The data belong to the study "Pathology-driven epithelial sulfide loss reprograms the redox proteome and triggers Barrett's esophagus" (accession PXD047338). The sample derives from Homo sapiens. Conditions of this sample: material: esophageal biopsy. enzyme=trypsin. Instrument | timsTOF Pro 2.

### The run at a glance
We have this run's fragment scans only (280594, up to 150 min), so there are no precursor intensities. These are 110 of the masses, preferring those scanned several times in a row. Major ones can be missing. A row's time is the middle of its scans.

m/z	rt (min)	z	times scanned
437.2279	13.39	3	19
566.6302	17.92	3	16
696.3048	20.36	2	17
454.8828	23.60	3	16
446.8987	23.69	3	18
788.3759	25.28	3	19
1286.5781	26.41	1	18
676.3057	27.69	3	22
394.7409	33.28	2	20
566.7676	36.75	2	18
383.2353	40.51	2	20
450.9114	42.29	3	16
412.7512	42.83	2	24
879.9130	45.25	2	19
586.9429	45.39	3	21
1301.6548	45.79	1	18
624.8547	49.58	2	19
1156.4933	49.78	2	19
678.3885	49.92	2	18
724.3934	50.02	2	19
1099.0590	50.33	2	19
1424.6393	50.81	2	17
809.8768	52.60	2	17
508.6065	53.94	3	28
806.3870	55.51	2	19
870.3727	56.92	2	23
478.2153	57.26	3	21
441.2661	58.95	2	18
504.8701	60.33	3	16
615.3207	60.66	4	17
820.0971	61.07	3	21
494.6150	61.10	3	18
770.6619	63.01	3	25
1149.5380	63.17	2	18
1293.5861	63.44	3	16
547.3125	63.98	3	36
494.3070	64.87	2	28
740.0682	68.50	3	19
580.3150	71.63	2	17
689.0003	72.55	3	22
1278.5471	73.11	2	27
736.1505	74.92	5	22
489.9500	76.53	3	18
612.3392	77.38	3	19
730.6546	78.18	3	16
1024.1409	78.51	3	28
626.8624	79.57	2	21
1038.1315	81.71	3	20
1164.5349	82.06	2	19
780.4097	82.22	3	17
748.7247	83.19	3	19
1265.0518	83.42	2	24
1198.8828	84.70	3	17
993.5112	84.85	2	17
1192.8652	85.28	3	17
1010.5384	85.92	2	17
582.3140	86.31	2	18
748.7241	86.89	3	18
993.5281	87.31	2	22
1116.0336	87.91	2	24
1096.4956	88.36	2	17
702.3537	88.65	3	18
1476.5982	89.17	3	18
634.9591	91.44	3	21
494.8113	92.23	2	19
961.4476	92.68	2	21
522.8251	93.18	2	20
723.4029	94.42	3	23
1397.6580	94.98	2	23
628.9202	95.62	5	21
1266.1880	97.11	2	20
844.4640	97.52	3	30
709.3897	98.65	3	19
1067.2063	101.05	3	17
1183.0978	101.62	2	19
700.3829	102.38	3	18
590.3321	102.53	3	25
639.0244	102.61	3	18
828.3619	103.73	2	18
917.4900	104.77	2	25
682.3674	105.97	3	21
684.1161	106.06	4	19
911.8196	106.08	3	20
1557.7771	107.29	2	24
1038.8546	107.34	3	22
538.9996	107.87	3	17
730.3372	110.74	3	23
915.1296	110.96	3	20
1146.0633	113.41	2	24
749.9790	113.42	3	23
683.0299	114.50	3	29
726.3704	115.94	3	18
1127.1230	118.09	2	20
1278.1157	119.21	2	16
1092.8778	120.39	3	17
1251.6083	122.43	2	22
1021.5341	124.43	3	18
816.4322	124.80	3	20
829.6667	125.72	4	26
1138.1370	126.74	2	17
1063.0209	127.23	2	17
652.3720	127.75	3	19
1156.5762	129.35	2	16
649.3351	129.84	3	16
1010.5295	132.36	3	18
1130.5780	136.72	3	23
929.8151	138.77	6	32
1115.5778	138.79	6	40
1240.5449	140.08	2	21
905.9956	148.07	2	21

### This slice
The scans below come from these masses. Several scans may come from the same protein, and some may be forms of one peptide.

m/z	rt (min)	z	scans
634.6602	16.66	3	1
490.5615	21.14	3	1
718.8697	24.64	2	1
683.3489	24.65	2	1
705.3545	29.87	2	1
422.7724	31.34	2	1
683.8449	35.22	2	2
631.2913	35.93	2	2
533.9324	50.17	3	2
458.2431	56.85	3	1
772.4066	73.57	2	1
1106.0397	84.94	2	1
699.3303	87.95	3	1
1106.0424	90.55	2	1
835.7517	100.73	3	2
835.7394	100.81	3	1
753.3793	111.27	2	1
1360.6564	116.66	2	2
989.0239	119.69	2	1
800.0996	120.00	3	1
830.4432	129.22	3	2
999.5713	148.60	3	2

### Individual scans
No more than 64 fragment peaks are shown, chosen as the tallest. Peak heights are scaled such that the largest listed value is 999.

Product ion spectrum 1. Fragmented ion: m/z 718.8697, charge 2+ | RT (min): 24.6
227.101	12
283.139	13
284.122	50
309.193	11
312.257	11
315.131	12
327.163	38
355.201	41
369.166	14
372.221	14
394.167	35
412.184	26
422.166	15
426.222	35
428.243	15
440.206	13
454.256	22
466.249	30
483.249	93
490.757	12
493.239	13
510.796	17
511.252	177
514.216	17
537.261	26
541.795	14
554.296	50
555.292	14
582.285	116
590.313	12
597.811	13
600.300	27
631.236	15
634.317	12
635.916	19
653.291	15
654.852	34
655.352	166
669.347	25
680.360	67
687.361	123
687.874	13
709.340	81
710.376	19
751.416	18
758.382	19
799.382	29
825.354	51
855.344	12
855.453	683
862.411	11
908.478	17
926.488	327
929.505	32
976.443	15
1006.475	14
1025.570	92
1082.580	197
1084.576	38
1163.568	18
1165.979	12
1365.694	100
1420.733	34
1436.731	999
Candidates, best first:
  AGPEGVAPAPEGEKK (high)
What each peak is:
- y5+, 590.313
- y6+, 687.361
- y8+, 855.453
- y9+, 926.488
- y10+, 1025.570
- y11+, 1082.580
- y11++, 541.795
- y13++, 654.852
- y14+, 1365.694
- b5+, 412.184
- b6+, 511.252
- b7+, 582.285
- y6-H2O+, 669.347
- y9-H2O+, 908.478
- y12-NH3++, 597.811
- b5-H2O+, 394.167
- b6-H2O+, 493.239
- parent+, 1436.731
- internal PE, 227.101
- internal GPE, 284.122

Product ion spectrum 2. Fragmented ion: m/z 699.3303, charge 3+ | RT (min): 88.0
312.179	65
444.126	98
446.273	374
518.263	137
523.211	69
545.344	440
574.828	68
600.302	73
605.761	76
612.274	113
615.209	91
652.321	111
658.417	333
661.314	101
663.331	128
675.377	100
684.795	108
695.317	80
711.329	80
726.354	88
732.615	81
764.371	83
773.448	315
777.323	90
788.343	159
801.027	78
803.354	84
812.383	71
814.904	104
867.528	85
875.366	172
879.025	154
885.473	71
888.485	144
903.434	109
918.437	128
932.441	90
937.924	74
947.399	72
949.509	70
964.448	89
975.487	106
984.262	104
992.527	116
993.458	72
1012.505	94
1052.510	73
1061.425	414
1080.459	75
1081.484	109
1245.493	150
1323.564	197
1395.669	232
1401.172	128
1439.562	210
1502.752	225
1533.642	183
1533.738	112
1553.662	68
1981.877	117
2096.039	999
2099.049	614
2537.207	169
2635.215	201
Candidates, best first:
  AKENSEESGEFDDLVSALR (fairly high)
What each peak is:
- y4+, 446.273
- y5+, 545.344
- y6+, 658.417
- y7+, 773.448
- y8+, 888.485
- b7+, 788.343
- b8+, 875.366
- b10+, 1061.425
- b14-H2O+, 1533.642

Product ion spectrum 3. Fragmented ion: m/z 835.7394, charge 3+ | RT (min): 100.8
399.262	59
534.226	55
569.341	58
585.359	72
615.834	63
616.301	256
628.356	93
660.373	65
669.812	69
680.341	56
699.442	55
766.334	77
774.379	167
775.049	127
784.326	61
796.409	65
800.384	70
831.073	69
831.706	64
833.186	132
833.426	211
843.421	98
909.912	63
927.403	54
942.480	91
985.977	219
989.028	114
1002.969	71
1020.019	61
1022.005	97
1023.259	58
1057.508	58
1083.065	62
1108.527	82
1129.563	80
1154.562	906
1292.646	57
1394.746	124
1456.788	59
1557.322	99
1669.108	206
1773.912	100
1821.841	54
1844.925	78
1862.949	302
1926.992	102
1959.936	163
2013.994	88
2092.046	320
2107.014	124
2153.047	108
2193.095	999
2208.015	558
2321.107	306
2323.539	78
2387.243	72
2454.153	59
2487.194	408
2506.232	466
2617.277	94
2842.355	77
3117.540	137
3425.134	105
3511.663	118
Candidates, best first:
  AILTM[+15.9949]DEQEDLPKDM[+15.9949]LEQLLK (fairly high)
What each peak is:
- y10++, 615.834
- y15+, 1844.925
- y16+, 1959.936
- y17+, 2107.014
- y18+, 2208.015
- y19+, 2321.107
- y19+++, 774.379
- b4+, 399.262
- b17++, 1002.969

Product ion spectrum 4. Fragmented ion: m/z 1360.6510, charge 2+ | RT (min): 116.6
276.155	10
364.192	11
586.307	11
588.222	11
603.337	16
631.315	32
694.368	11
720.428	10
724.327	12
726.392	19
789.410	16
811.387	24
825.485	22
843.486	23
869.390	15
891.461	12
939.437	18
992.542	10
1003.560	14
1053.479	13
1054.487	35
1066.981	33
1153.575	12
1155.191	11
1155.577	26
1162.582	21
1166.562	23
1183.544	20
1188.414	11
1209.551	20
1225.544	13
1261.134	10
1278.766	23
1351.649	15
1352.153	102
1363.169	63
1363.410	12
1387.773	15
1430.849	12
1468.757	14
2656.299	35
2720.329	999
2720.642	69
Candidates, best first:
  TTSDLLLVM[+15.9949]SNLYSLNAGSLTM[+15.9949]SEK (fairly high)
What each peak is:
- y2+, 276.155
- y7+, 811.387
- y9+, 939.437
- y10+, 1053.479
- y11+, 1166.562
- b6+, 631.315
- b8+, 843.486
- b7-H2O+, 726.392
- b8-H2O+, 825.485
- parent-H2O++, 1351.649
- parent-NH3++, 1352.153
- parent+, 2720.329

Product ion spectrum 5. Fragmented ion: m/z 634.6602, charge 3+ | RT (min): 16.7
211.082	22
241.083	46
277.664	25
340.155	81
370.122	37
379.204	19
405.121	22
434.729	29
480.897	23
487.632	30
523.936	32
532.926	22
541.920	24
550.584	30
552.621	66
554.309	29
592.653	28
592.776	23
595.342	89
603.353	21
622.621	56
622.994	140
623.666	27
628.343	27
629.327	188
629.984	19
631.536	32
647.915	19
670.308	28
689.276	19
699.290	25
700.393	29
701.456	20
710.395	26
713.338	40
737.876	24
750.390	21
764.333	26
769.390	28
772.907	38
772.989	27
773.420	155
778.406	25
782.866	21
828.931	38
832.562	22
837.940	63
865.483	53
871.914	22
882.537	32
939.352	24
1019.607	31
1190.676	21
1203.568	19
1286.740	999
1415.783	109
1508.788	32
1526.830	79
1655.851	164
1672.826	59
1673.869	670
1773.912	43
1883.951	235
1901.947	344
Candidates, best first:
  EVEEEPGIHSLKHNKR (fairly high)
What each peak is:
- y4+, 554.309
- y4++, 277.664
- y7+, 882.537
- y10++, 595.342
- y11+, 1286.740
- y12+, 1415.783
- y13++, 772.907
- y14+, 1673.869
- y7-NH3+, 865.483
- y13-H2O+, 1526.830
- y14-H2O+, 1655.851
- y14-NH3++, 828.931
- b3-H2O+, 340.155

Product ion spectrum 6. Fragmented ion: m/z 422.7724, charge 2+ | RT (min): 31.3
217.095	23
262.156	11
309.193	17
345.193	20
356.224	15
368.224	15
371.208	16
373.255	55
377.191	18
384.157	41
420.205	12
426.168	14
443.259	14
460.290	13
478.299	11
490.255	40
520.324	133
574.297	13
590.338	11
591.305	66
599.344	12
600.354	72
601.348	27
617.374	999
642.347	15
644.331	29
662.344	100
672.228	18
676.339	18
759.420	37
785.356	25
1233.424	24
Candidates, best first:
  VKPFVVR (fairly high)
What each peak is:
- y3+, 373.255
- y4+, 520.324
- y5+, 617.374
- y5++, 309.193
- y3-NH3+, 356.224
- y5-NH3+, 600.354

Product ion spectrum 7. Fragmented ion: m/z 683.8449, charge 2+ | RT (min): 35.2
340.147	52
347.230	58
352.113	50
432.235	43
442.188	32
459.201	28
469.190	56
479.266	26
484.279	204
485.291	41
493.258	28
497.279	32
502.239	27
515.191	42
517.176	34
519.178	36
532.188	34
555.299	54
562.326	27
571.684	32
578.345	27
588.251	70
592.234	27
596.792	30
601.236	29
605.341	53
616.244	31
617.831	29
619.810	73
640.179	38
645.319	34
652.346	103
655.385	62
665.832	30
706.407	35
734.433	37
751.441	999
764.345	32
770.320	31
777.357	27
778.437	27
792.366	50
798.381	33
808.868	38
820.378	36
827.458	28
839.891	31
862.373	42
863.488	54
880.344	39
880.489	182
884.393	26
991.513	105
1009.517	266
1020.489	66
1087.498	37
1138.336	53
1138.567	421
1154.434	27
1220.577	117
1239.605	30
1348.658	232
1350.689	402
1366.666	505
Compared with scan 5, the neutral mass is about 535.28 Da lighter. Moved by the same mass: that scan's y11+ to 751.441 (y7+ here), y12+ to 880.489 (y8+ here), y14+ to 1138.567 (y10+ here).
Candidates, best first:
  EVEEEPGIHSLK (high)
What each peak is:
- y3+, 347.230
- y4+, 484.279
- y7+, 751.441
- y8+, 880.489
- y9+, 1009.517
- y10+, 1138.567
- b5+, 616.244
- b7+, 770.320
- b11+, 1220.577
- y7-NH3+, 734.433
- y8-NH3++, 432.235
- y9-H2O+, 991.513
- b3-H2O+, 340.147
- b4-H2O+, 469.190
- a5+, 588.251
- internal PGIHSL, 605.341

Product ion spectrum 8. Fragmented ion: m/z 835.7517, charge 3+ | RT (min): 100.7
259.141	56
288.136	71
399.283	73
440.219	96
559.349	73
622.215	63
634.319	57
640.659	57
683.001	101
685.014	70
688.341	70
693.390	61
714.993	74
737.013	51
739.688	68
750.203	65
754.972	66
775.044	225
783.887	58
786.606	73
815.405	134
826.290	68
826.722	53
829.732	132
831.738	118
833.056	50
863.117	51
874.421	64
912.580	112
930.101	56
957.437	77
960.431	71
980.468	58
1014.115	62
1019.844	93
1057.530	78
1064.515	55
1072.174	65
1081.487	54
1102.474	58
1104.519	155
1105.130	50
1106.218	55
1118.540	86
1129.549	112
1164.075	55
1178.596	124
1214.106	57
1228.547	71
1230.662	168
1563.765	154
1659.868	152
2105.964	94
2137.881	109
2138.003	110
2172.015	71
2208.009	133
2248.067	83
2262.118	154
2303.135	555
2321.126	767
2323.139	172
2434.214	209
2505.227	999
Candidates, best first:
  AILTM[+15.9949]DEQEDLPKDM[+15.9949]LEQLLK (fairly high)
What each peak is:
- y10+, 1230.662
- y16++, 980.468
- y18+, 2208.009
- y18++, 1104.519
- y19+, 2321.126
- y20+, 2434.214
- y19-H2O+, 2303.135
- parent-H2O+++, 829.732
- parent+, 2505.227

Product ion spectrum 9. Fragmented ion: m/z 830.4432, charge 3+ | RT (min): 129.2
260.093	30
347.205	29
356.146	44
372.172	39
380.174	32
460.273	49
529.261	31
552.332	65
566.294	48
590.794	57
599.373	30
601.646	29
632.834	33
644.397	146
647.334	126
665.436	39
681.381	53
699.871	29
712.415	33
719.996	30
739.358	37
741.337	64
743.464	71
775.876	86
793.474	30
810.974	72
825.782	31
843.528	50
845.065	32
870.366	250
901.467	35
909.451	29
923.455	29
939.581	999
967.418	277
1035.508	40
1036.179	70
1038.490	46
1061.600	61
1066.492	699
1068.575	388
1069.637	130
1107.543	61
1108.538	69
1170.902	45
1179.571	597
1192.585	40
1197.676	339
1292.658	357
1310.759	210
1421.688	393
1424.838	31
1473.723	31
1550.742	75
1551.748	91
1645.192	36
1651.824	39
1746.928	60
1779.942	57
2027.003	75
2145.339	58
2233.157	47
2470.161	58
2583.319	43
Candidates, best first:
  AWRDPDEPVLLEEPVVLALAEK (high)
What each peak is:
- y4+, 460.273
- y6+, 644.397
- y7+, 743.464
- y9+, 939.581
- y11+, 1197.676
- y12+, 1310.759
- y13++, 712.415
- b4+, 529.261
- b6+, 741.337
- b7+, 870.366
- b8+, 967.418
- b9+, 1066.492
- b10+, 1179.571
- b11+, 1292.658
- b12+, 1421.688
- b13+, 1550.742
- b13++, 775.876
- b16++, 923.455
- a9+, 1038.490
- internal EEP, 356.146
- internal LEE, 372.172
- internal PVLLEE, 681.381
- b13+ iso1, 1551.748

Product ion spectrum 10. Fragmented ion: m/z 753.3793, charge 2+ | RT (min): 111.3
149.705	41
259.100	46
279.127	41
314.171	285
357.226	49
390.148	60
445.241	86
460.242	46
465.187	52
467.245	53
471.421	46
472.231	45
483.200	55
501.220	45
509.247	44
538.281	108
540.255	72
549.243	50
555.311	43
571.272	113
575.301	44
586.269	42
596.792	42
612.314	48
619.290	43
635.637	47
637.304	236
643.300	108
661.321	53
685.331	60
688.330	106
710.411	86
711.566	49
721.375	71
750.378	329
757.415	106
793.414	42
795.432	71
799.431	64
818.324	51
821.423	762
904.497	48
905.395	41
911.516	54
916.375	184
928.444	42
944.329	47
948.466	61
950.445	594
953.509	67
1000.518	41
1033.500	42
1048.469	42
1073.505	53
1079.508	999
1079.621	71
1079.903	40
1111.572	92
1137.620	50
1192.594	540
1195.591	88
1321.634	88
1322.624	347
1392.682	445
Candidates, best first:
  IAEIEAEM[+15.9949]ARTQK (fairly high)
What each peak is:
- y6+, 750.378
- y9+, 1079.508
- y9++, 540.255
- y10+, 1192.594
- y10++, 596.792
- y11+, 1321.634
- y11++, 661.321
- y12+, 1392.682
- b3+, 314.171
- y12-NH3++, 688.330
- b5-H2O+, 538.281

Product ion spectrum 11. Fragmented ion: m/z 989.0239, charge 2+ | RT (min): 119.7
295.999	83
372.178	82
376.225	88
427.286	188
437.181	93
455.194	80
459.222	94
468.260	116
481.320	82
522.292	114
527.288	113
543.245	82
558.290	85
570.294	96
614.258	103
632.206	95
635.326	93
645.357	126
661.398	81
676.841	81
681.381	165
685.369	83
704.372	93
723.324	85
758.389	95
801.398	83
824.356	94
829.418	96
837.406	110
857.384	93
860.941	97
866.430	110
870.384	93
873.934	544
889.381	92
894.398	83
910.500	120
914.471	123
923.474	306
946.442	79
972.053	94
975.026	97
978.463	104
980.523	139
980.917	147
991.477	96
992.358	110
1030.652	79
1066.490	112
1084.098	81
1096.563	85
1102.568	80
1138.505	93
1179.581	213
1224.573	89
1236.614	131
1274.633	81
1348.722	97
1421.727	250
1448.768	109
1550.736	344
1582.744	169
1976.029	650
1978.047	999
Compared with scan 9, this peptide measures about 512.27 Da lighter. Recurring here: scan 9's b7+, b9+, b10+, b13+ and b16++.
Candidates, best first:
  AWRDPDEPVLLEEPVVL (high)
What each peak is:
- y4+, 427.286
- y6+, 685.369
- y13+, 1448.768
- b7+, 870.384
- b9+, 1066.490
- b10+, 1179.581
- b12+, 1421.727
- b13+, 1550.736
- b15++, 873.934
- b16++, 923.474
- b6-H2O+, 723.324
- b11-H2O+, 1274.633
- b16-H2O++, 914.471
- parent-NH3++, 980.523
- internal PVLLEE, 681.381

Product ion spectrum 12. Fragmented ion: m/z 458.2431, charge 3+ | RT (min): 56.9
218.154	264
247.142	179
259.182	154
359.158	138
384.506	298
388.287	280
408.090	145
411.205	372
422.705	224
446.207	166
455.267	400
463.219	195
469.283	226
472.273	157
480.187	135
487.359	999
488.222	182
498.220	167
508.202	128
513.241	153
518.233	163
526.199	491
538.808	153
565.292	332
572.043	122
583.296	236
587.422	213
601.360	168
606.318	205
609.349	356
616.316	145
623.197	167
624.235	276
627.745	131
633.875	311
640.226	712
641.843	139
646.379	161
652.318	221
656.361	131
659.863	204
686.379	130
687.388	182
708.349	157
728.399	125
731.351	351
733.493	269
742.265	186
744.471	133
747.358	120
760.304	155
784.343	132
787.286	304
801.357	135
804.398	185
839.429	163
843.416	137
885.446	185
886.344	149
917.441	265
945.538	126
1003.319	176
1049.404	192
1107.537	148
Candidates, best first: unassigned

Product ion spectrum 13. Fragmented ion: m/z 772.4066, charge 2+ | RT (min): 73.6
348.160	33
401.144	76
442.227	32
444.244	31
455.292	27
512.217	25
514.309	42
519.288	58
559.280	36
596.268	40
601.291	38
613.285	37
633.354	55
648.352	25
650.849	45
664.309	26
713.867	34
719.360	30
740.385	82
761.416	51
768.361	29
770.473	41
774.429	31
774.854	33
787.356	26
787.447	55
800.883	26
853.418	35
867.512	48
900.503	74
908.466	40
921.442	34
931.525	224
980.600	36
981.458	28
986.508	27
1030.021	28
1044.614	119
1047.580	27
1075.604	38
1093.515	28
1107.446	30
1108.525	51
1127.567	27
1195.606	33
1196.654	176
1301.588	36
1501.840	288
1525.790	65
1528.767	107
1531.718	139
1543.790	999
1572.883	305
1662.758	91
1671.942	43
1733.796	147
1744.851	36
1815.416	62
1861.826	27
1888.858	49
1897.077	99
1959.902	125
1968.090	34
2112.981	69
Candidates, best first:
  DNNGVIGLLEPM[+15.9949]KK (fairly high)
What each peak is:
- y4+, 519.288
- y6+, 761.416
- y8+, 931.525
- y9+, 1044.614
- b4+, 401.144
- b6+, 613.285
- y4-CH4SO+, 455.292
- b6-NH3+, 596.268

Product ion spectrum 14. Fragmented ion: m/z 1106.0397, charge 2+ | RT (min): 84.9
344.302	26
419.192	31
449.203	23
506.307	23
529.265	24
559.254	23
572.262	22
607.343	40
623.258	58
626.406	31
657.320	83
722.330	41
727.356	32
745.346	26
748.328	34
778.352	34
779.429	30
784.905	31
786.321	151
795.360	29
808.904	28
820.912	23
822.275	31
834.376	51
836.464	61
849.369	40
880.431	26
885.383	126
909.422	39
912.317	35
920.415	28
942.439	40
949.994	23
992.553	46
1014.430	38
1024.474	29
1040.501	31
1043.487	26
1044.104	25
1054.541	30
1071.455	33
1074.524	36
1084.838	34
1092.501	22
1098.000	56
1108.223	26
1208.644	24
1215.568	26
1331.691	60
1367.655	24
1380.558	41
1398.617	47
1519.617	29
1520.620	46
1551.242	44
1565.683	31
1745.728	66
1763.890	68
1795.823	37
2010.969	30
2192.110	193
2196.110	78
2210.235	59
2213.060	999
Candidates, best first: not identified

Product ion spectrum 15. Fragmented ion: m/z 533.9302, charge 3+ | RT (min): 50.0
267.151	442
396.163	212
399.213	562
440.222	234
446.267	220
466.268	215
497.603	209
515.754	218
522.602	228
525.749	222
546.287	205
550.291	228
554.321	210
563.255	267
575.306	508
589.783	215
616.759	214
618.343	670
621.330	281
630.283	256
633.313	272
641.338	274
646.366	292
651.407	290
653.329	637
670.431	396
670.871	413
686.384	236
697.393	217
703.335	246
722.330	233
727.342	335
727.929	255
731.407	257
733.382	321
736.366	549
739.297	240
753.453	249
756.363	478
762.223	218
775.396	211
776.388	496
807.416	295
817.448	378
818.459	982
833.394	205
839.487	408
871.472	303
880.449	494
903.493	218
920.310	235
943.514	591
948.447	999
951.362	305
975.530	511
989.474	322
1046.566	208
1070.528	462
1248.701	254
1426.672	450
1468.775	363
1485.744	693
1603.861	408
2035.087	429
Candidates, best first:
  FFGDSAASM[+15.9949]AIKNPK (fairly high)
What each peak is:
- y6+, 670.431
- y9+, 975.530
- y10+, 1046.566
- y13++, 653.329
- b14++, 727.342
- y13-CH4SO++, 621.330
- a2+, 267.151

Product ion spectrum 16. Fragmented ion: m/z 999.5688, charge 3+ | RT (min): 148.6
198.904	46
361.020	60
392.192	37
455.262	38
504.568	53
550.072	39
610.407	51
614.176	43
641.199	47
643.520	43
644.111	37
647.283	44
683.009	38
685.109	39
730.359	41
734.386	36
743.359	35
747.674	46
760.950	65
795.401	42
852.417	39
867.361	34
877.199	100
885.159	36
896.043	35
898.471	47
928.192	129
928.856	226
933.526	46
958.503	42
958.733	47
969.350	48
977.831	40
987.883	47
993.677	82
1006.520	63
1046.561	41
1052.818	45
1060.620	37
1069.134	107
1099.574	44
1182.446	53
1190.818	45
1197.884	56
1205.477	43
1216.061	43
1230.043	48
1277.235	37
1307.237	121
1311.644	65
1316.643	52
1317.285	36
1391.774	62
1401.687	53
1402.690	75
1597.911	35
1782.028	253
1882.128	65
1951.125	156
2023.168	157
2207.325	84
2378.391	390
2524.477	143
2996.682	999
Candidates, best first:
  TIIGSFNGALAAVPVQDLGSTVIKEVLKR (low)
What each peak is:
- y16+, 1782.028
- y19+, 2023.168
- y21+, 2207.325
- y23+, 2378.391
- y27++, 1391.774
- y27+++, 928.192
- b12-NH3+, 1099.574
- parent+, 2996.682

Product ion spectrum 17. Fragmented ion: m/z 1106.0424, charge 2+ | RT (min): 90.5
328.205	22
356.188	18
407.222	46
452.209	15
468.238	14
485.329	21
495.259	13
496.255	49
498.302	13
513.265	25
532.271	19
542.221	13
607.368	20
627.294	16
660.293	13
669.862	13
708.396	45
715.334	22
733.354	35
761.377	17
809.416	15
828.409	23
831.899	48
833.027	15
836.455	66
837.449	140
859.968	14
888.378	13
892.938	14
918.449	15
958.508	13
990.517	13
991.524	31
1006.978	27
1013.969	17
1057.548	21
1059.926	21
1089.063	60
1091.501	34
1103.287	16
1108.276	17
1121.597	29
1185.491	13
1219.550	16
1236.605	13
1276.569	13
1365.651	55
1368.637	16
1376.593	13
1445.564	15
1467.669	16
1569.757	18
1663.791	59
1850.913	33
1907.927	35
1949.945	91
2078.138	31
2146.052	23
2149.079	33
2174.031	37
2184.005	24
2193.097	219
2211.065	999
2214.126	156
Candidates, best first:
  LSAASTW[+15.9949]LEDEGVGATTVM[+15.9949]LK (low)
What each peak is:
- y6+, 708.396
- y8+, 836.455
- y11+, 1121.597
- y12+, 1236.605
- y13+, 1365.651
- b7+, 733.354
- b11+, 1219.550
- b12+, 1276.569
- y15-NH3+, 1663.791
- y15-H2O++, 831.899
- b6-H2O+, 513.265
- b7-H2O+, 715.334

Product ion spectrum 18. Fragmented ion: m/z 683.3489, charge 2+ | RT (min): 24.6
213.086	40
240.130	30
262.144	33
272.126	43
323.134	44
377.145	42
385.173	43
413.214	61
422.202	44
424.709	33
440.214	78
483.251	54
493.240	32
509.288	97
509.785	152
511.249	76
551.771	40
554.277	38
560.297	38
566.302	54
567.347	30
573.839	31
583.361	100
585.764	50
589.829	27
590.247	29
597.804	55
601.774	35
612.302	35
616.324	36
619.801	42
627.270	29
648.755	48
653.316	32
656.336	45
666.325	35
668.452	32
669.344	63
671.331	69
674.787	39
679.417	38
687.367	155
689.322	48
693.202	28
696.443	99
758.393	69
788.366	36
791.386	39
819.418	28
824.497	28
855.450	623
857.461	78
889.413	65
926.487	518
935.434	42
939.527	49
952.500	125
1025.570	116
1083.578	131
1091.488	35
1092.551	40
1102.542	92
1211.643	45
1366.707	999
Against scan 1, this peptide measures about 71.04 Da lighter. The peaks in common include that scan's y6+, y8+, y9+ and y10+. Shifted by that mass: scan 1's b6+ to 440.214 (b5+ here), b7+ to 511.249 (b6+ here).
Candidates, best first:
  GPEGVAPAPEGEKK (high)
What each peak is:
- y6+, 687.367
- y7+, 758.393
- y8+, 855.450
- y9+, 926.487
- y10+, 1025.570
- y12+, 1211.643
- b5+, 440.214
- b6+, 511.249
- b12+, 1091.488
- y6-H2O+, 669.344
- y12-NH3++, 597.804
- b4-H2O+, 323.134
- b5-H2O+, 422.202
- b6-H2O+, 493.240
- a6+, 483.251

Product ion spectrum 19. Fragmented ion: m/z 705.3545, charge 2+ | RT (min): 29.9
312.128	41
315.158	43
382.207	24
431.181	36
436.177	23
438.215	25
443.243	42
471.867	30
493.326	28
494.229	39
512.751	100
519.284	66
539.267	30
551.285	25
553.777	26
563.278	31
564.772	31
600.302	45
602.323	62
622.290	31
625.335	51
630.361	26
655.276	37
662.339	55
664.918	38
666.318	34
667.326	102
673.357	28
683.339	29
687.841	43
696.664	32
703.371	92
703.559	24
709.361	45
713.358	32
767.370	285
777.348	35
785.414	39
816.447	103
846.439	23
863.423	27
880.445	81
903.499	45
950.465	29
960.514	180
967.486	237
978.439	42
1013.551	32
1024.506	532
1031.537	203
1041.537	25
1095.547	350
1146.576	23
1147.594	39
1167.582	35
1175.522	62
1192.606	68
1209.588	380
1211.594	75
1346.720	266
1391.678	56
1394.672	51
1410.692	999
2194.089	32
Candidates, best first:
  SLNAGSLTM[+15.9949]SEKR (high)
What each peak is:
- y4+, 519.284
- y5+, 666.318
- y6+, 767.370
- y7+, 880.445
- y8+, 967.486
- y9+, 1024.506
- y9++, 512.751
- y10+, 1095.547
- y11+, 1209.588
- b10+, 978.439
- y5-CH4SO+, 602.323
- y6-CH4SO+, 703.371
- y7-CH4SO+, 816.447
- y7-NH3+, 863.423
- y8-NH3+, 950.465
- y10-CH4SO+, 1031.537
- y10-H2O++, 539.267
- b7-H2O+, 625.335
- parent-CH4SO++, 673.357

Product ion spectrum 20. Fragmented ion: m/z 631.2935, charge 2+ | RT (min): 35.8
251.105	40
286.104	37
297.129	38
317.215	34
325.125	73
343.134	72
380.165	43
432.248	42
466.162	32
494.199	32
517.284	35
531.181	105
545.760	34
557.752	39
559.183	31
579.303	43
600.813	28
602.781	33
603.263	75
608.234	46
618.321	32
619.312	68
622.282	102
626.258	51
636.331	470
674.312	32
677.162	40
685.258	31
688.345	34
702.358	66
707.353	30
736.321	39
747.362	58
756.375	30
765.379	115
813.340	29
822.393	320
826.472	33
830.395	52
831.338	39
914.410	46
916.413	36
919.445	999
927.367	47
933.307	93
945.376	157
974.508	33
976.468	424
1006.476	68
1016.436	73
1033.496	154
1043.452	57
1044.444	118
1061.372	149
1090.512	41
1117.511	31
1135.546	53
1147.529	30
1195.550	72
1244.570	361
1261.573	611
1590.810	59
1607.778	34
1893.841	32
Candidates, best first:
  GGGGGGPGEGFDVAK (high)
What each peak is:
- y3+, 317.215
- y4+, 432.248
- y5+, 579.303
- y6+, 636.331
- y7+, 765.379
- y8+, 822.393
- y9+, 919.445
- y10+, 976.468
- y11+, 1033.496
- y12+, 1090.512
- y12++, 545.760
- y13+, 1147.529
- y14++, 602.781
- b6+, 343.134
- b9+, 626.258
- b12+, 945.376
- b13+, 1044.444
- y6-H2O+, 618.321
- y6-NH3+, 619.312
- y7-H2O+, 747.362
- b6-H2O+, 325.125
- b9-H2O+, 608.234
- b12-H2O+, 927.367
- a13+, 1016.436
- parent-H2O++, 622.282
- parent+, 1261.573

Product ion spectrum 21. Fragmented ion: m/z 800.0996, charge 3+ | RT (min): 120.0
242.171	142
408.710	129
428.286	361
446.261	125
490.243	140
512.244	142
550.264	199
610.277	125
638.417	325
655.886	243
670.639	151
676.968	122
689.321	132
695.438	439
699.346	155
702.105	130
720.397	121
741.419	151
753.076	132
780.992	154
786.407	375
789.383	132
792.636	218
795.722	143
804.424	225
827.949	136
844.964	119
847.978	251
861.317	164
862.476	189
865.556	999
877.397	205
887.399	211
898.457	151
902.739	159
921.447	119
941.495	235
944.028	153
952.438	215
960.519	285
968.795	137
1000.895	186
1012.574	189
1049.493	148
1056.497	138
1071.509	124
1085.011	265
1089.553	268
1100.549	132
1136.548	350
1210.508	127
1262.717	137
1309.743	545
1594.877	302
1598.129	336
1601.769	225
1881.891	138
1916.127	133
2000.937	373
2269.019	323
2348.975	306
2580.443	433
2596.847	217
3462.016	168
Candidates, best first:
  IVSW[+3.9949]SQVGVEPSIM[+15.9949]GIGPIPAIK (very low)
What each peak is:
- y4+, 428.286
- y6+, 638.417
- y7+, 695.438
- y9+, 865.556
- y10+, 1012.574
- y13+, 1309.743
- y16+, 1594.877
- b7+, 804.424
- b9+, 960.519
- b10+, 1089.553
- b7-H2O+, 786.407

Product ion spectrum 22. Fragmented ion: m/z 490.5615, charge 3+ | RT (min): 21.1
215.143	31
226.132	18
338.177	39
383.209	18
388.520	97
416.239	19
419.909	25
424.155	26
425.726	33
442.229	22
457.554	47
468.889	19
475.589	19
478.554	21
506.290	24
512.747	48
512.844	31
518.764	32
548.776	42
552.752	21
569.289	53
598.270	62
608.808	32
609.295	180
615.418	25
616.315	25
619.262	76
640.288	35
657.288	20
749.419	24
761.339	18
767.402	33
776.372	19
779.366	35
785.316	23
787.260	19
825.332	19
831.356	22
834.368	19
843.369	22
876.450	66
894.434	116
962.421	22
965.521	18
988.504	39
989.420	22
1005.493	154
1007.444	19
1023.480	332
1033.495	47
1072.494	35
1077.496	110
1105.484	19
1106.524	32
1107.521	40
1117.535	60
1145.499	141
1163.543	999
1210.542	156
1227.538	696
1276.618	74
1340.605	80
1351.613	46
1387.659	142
Candidates, best first:
  ELGM[+15.9949]EERPYSSR (fairly high)
What each peak is:
- y5+, 609.295
- y6++, 383.209
- y7+, 894.434
- y8+, 1023.480
- y10+, 1227.538
- y11+, 1340.605
- y10-CH4SO+, 1163.543
- y11-CH4SO+, 1276.618
- b7-H2O+, 843.369
- a2+, 215.143

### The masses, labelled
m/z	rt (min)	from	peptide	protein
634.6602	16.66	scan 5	EVEEEPGIHSLKHNKR	HYOU1
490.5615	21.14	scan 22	ELGM[+15.9949]EERPYSSR	ADPRS
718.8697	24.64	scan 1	AGPEGVAPAPEGEKK	HYOU1
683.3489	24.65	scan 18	GPEGVAPAPEGEKK	HYOU1
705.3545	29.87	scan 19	SLNAGSLTM[+15.9949]SEKR	UGP2
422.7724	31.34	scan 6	VKPFVVR	HYOU1
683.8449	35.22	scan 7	EVEEEPGIHSLK	HYOU1
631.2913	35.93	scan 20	GGGGGGPGEGFDVAK	DRG1
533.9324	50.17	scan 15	FFGDSAASM[+15.9949]AIKNPK	HYOU1
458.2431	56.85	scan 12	unlabelled	-
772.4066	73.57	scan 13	DNNGVIGLLEPM[+15.9949]KK	RCC1
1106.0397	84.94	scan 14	unlabelled	-
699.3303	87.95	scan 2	AKENSEESGEFDDLVSALR	DAAM1
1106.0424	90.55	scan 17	LSAASTW[+15.9949]LEDEGVGATTVM[+15.9949]LK (only a guess)	HYOU1, if the peptide is right
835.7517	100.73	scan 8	AILTM[+15.9949]DEQEDLPKDM[+15.9949]LEQLLK	DAAM1
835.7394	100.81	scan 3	AILTM[+15.9949]DEQEDLPKDM[+15.9949]LEQLLK	DAAM1
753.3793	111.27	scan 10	IAEIEAEM[+15.9949]ARTQK	DRG1
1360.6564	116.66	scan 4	TTSDLLLVM[+15.9949]SNLYSLNAGSLTM[+15.9949]SEK	UGP2
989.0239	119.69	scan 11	AWRDPDEPVLLEEPVVL	AKR1A1
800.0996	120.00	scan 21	IVSW[+3.9949]SQVGVEPSIM[+15.9949]GIGPIPAIK (only a guess)	ACAT2, if the peptide is right
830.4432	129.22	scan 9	AWRDPDEPVLLEEPVVLALAEK	AKR1A1
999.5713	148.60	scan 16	TIIGSFNGALAAVPVQDLGSTVIKEVLKR (uncertain)	ACAT2, if the peptide is right

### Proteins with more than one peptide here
- Scans 1, 5, 6, 7, 15 and 18: 6 peptides of Hypoxia up-regulated protein 1 (HYOU1, Q9Y4L1). These scans cover residues 80-94, 432-438, 452-467 and 672-686 of its 999 residues. Scan 17 may belong here too.
- Scans 2, 3 and 8: 2 peptides of Disheveled-associated activator of morphogenesis 1 (DAAM1, Q9Y4D1). These scans cover residues 713-733 and 1023-1041 of its 1078 residues.
- Scans 4 and 19: 2 peptides of UTP--glucose-1-phosphate uridylyltransferase (UGP2, Q16851). These scans cover residues 397-422 of its 508 residues.
- Scans 9 and 11: 2 peptides of Aldo-keto reductase family 1 member A1 (AKR1A1, P14550). These scans cover residues 219-240 of its 325 residues.
- Scans 10 and 20: 2 peptides of Developmentally-regulated GTP-binding protein 1 (DRG1, Q9Y295). These scans cover residues 8-20 and 47-61 of its 367 residues.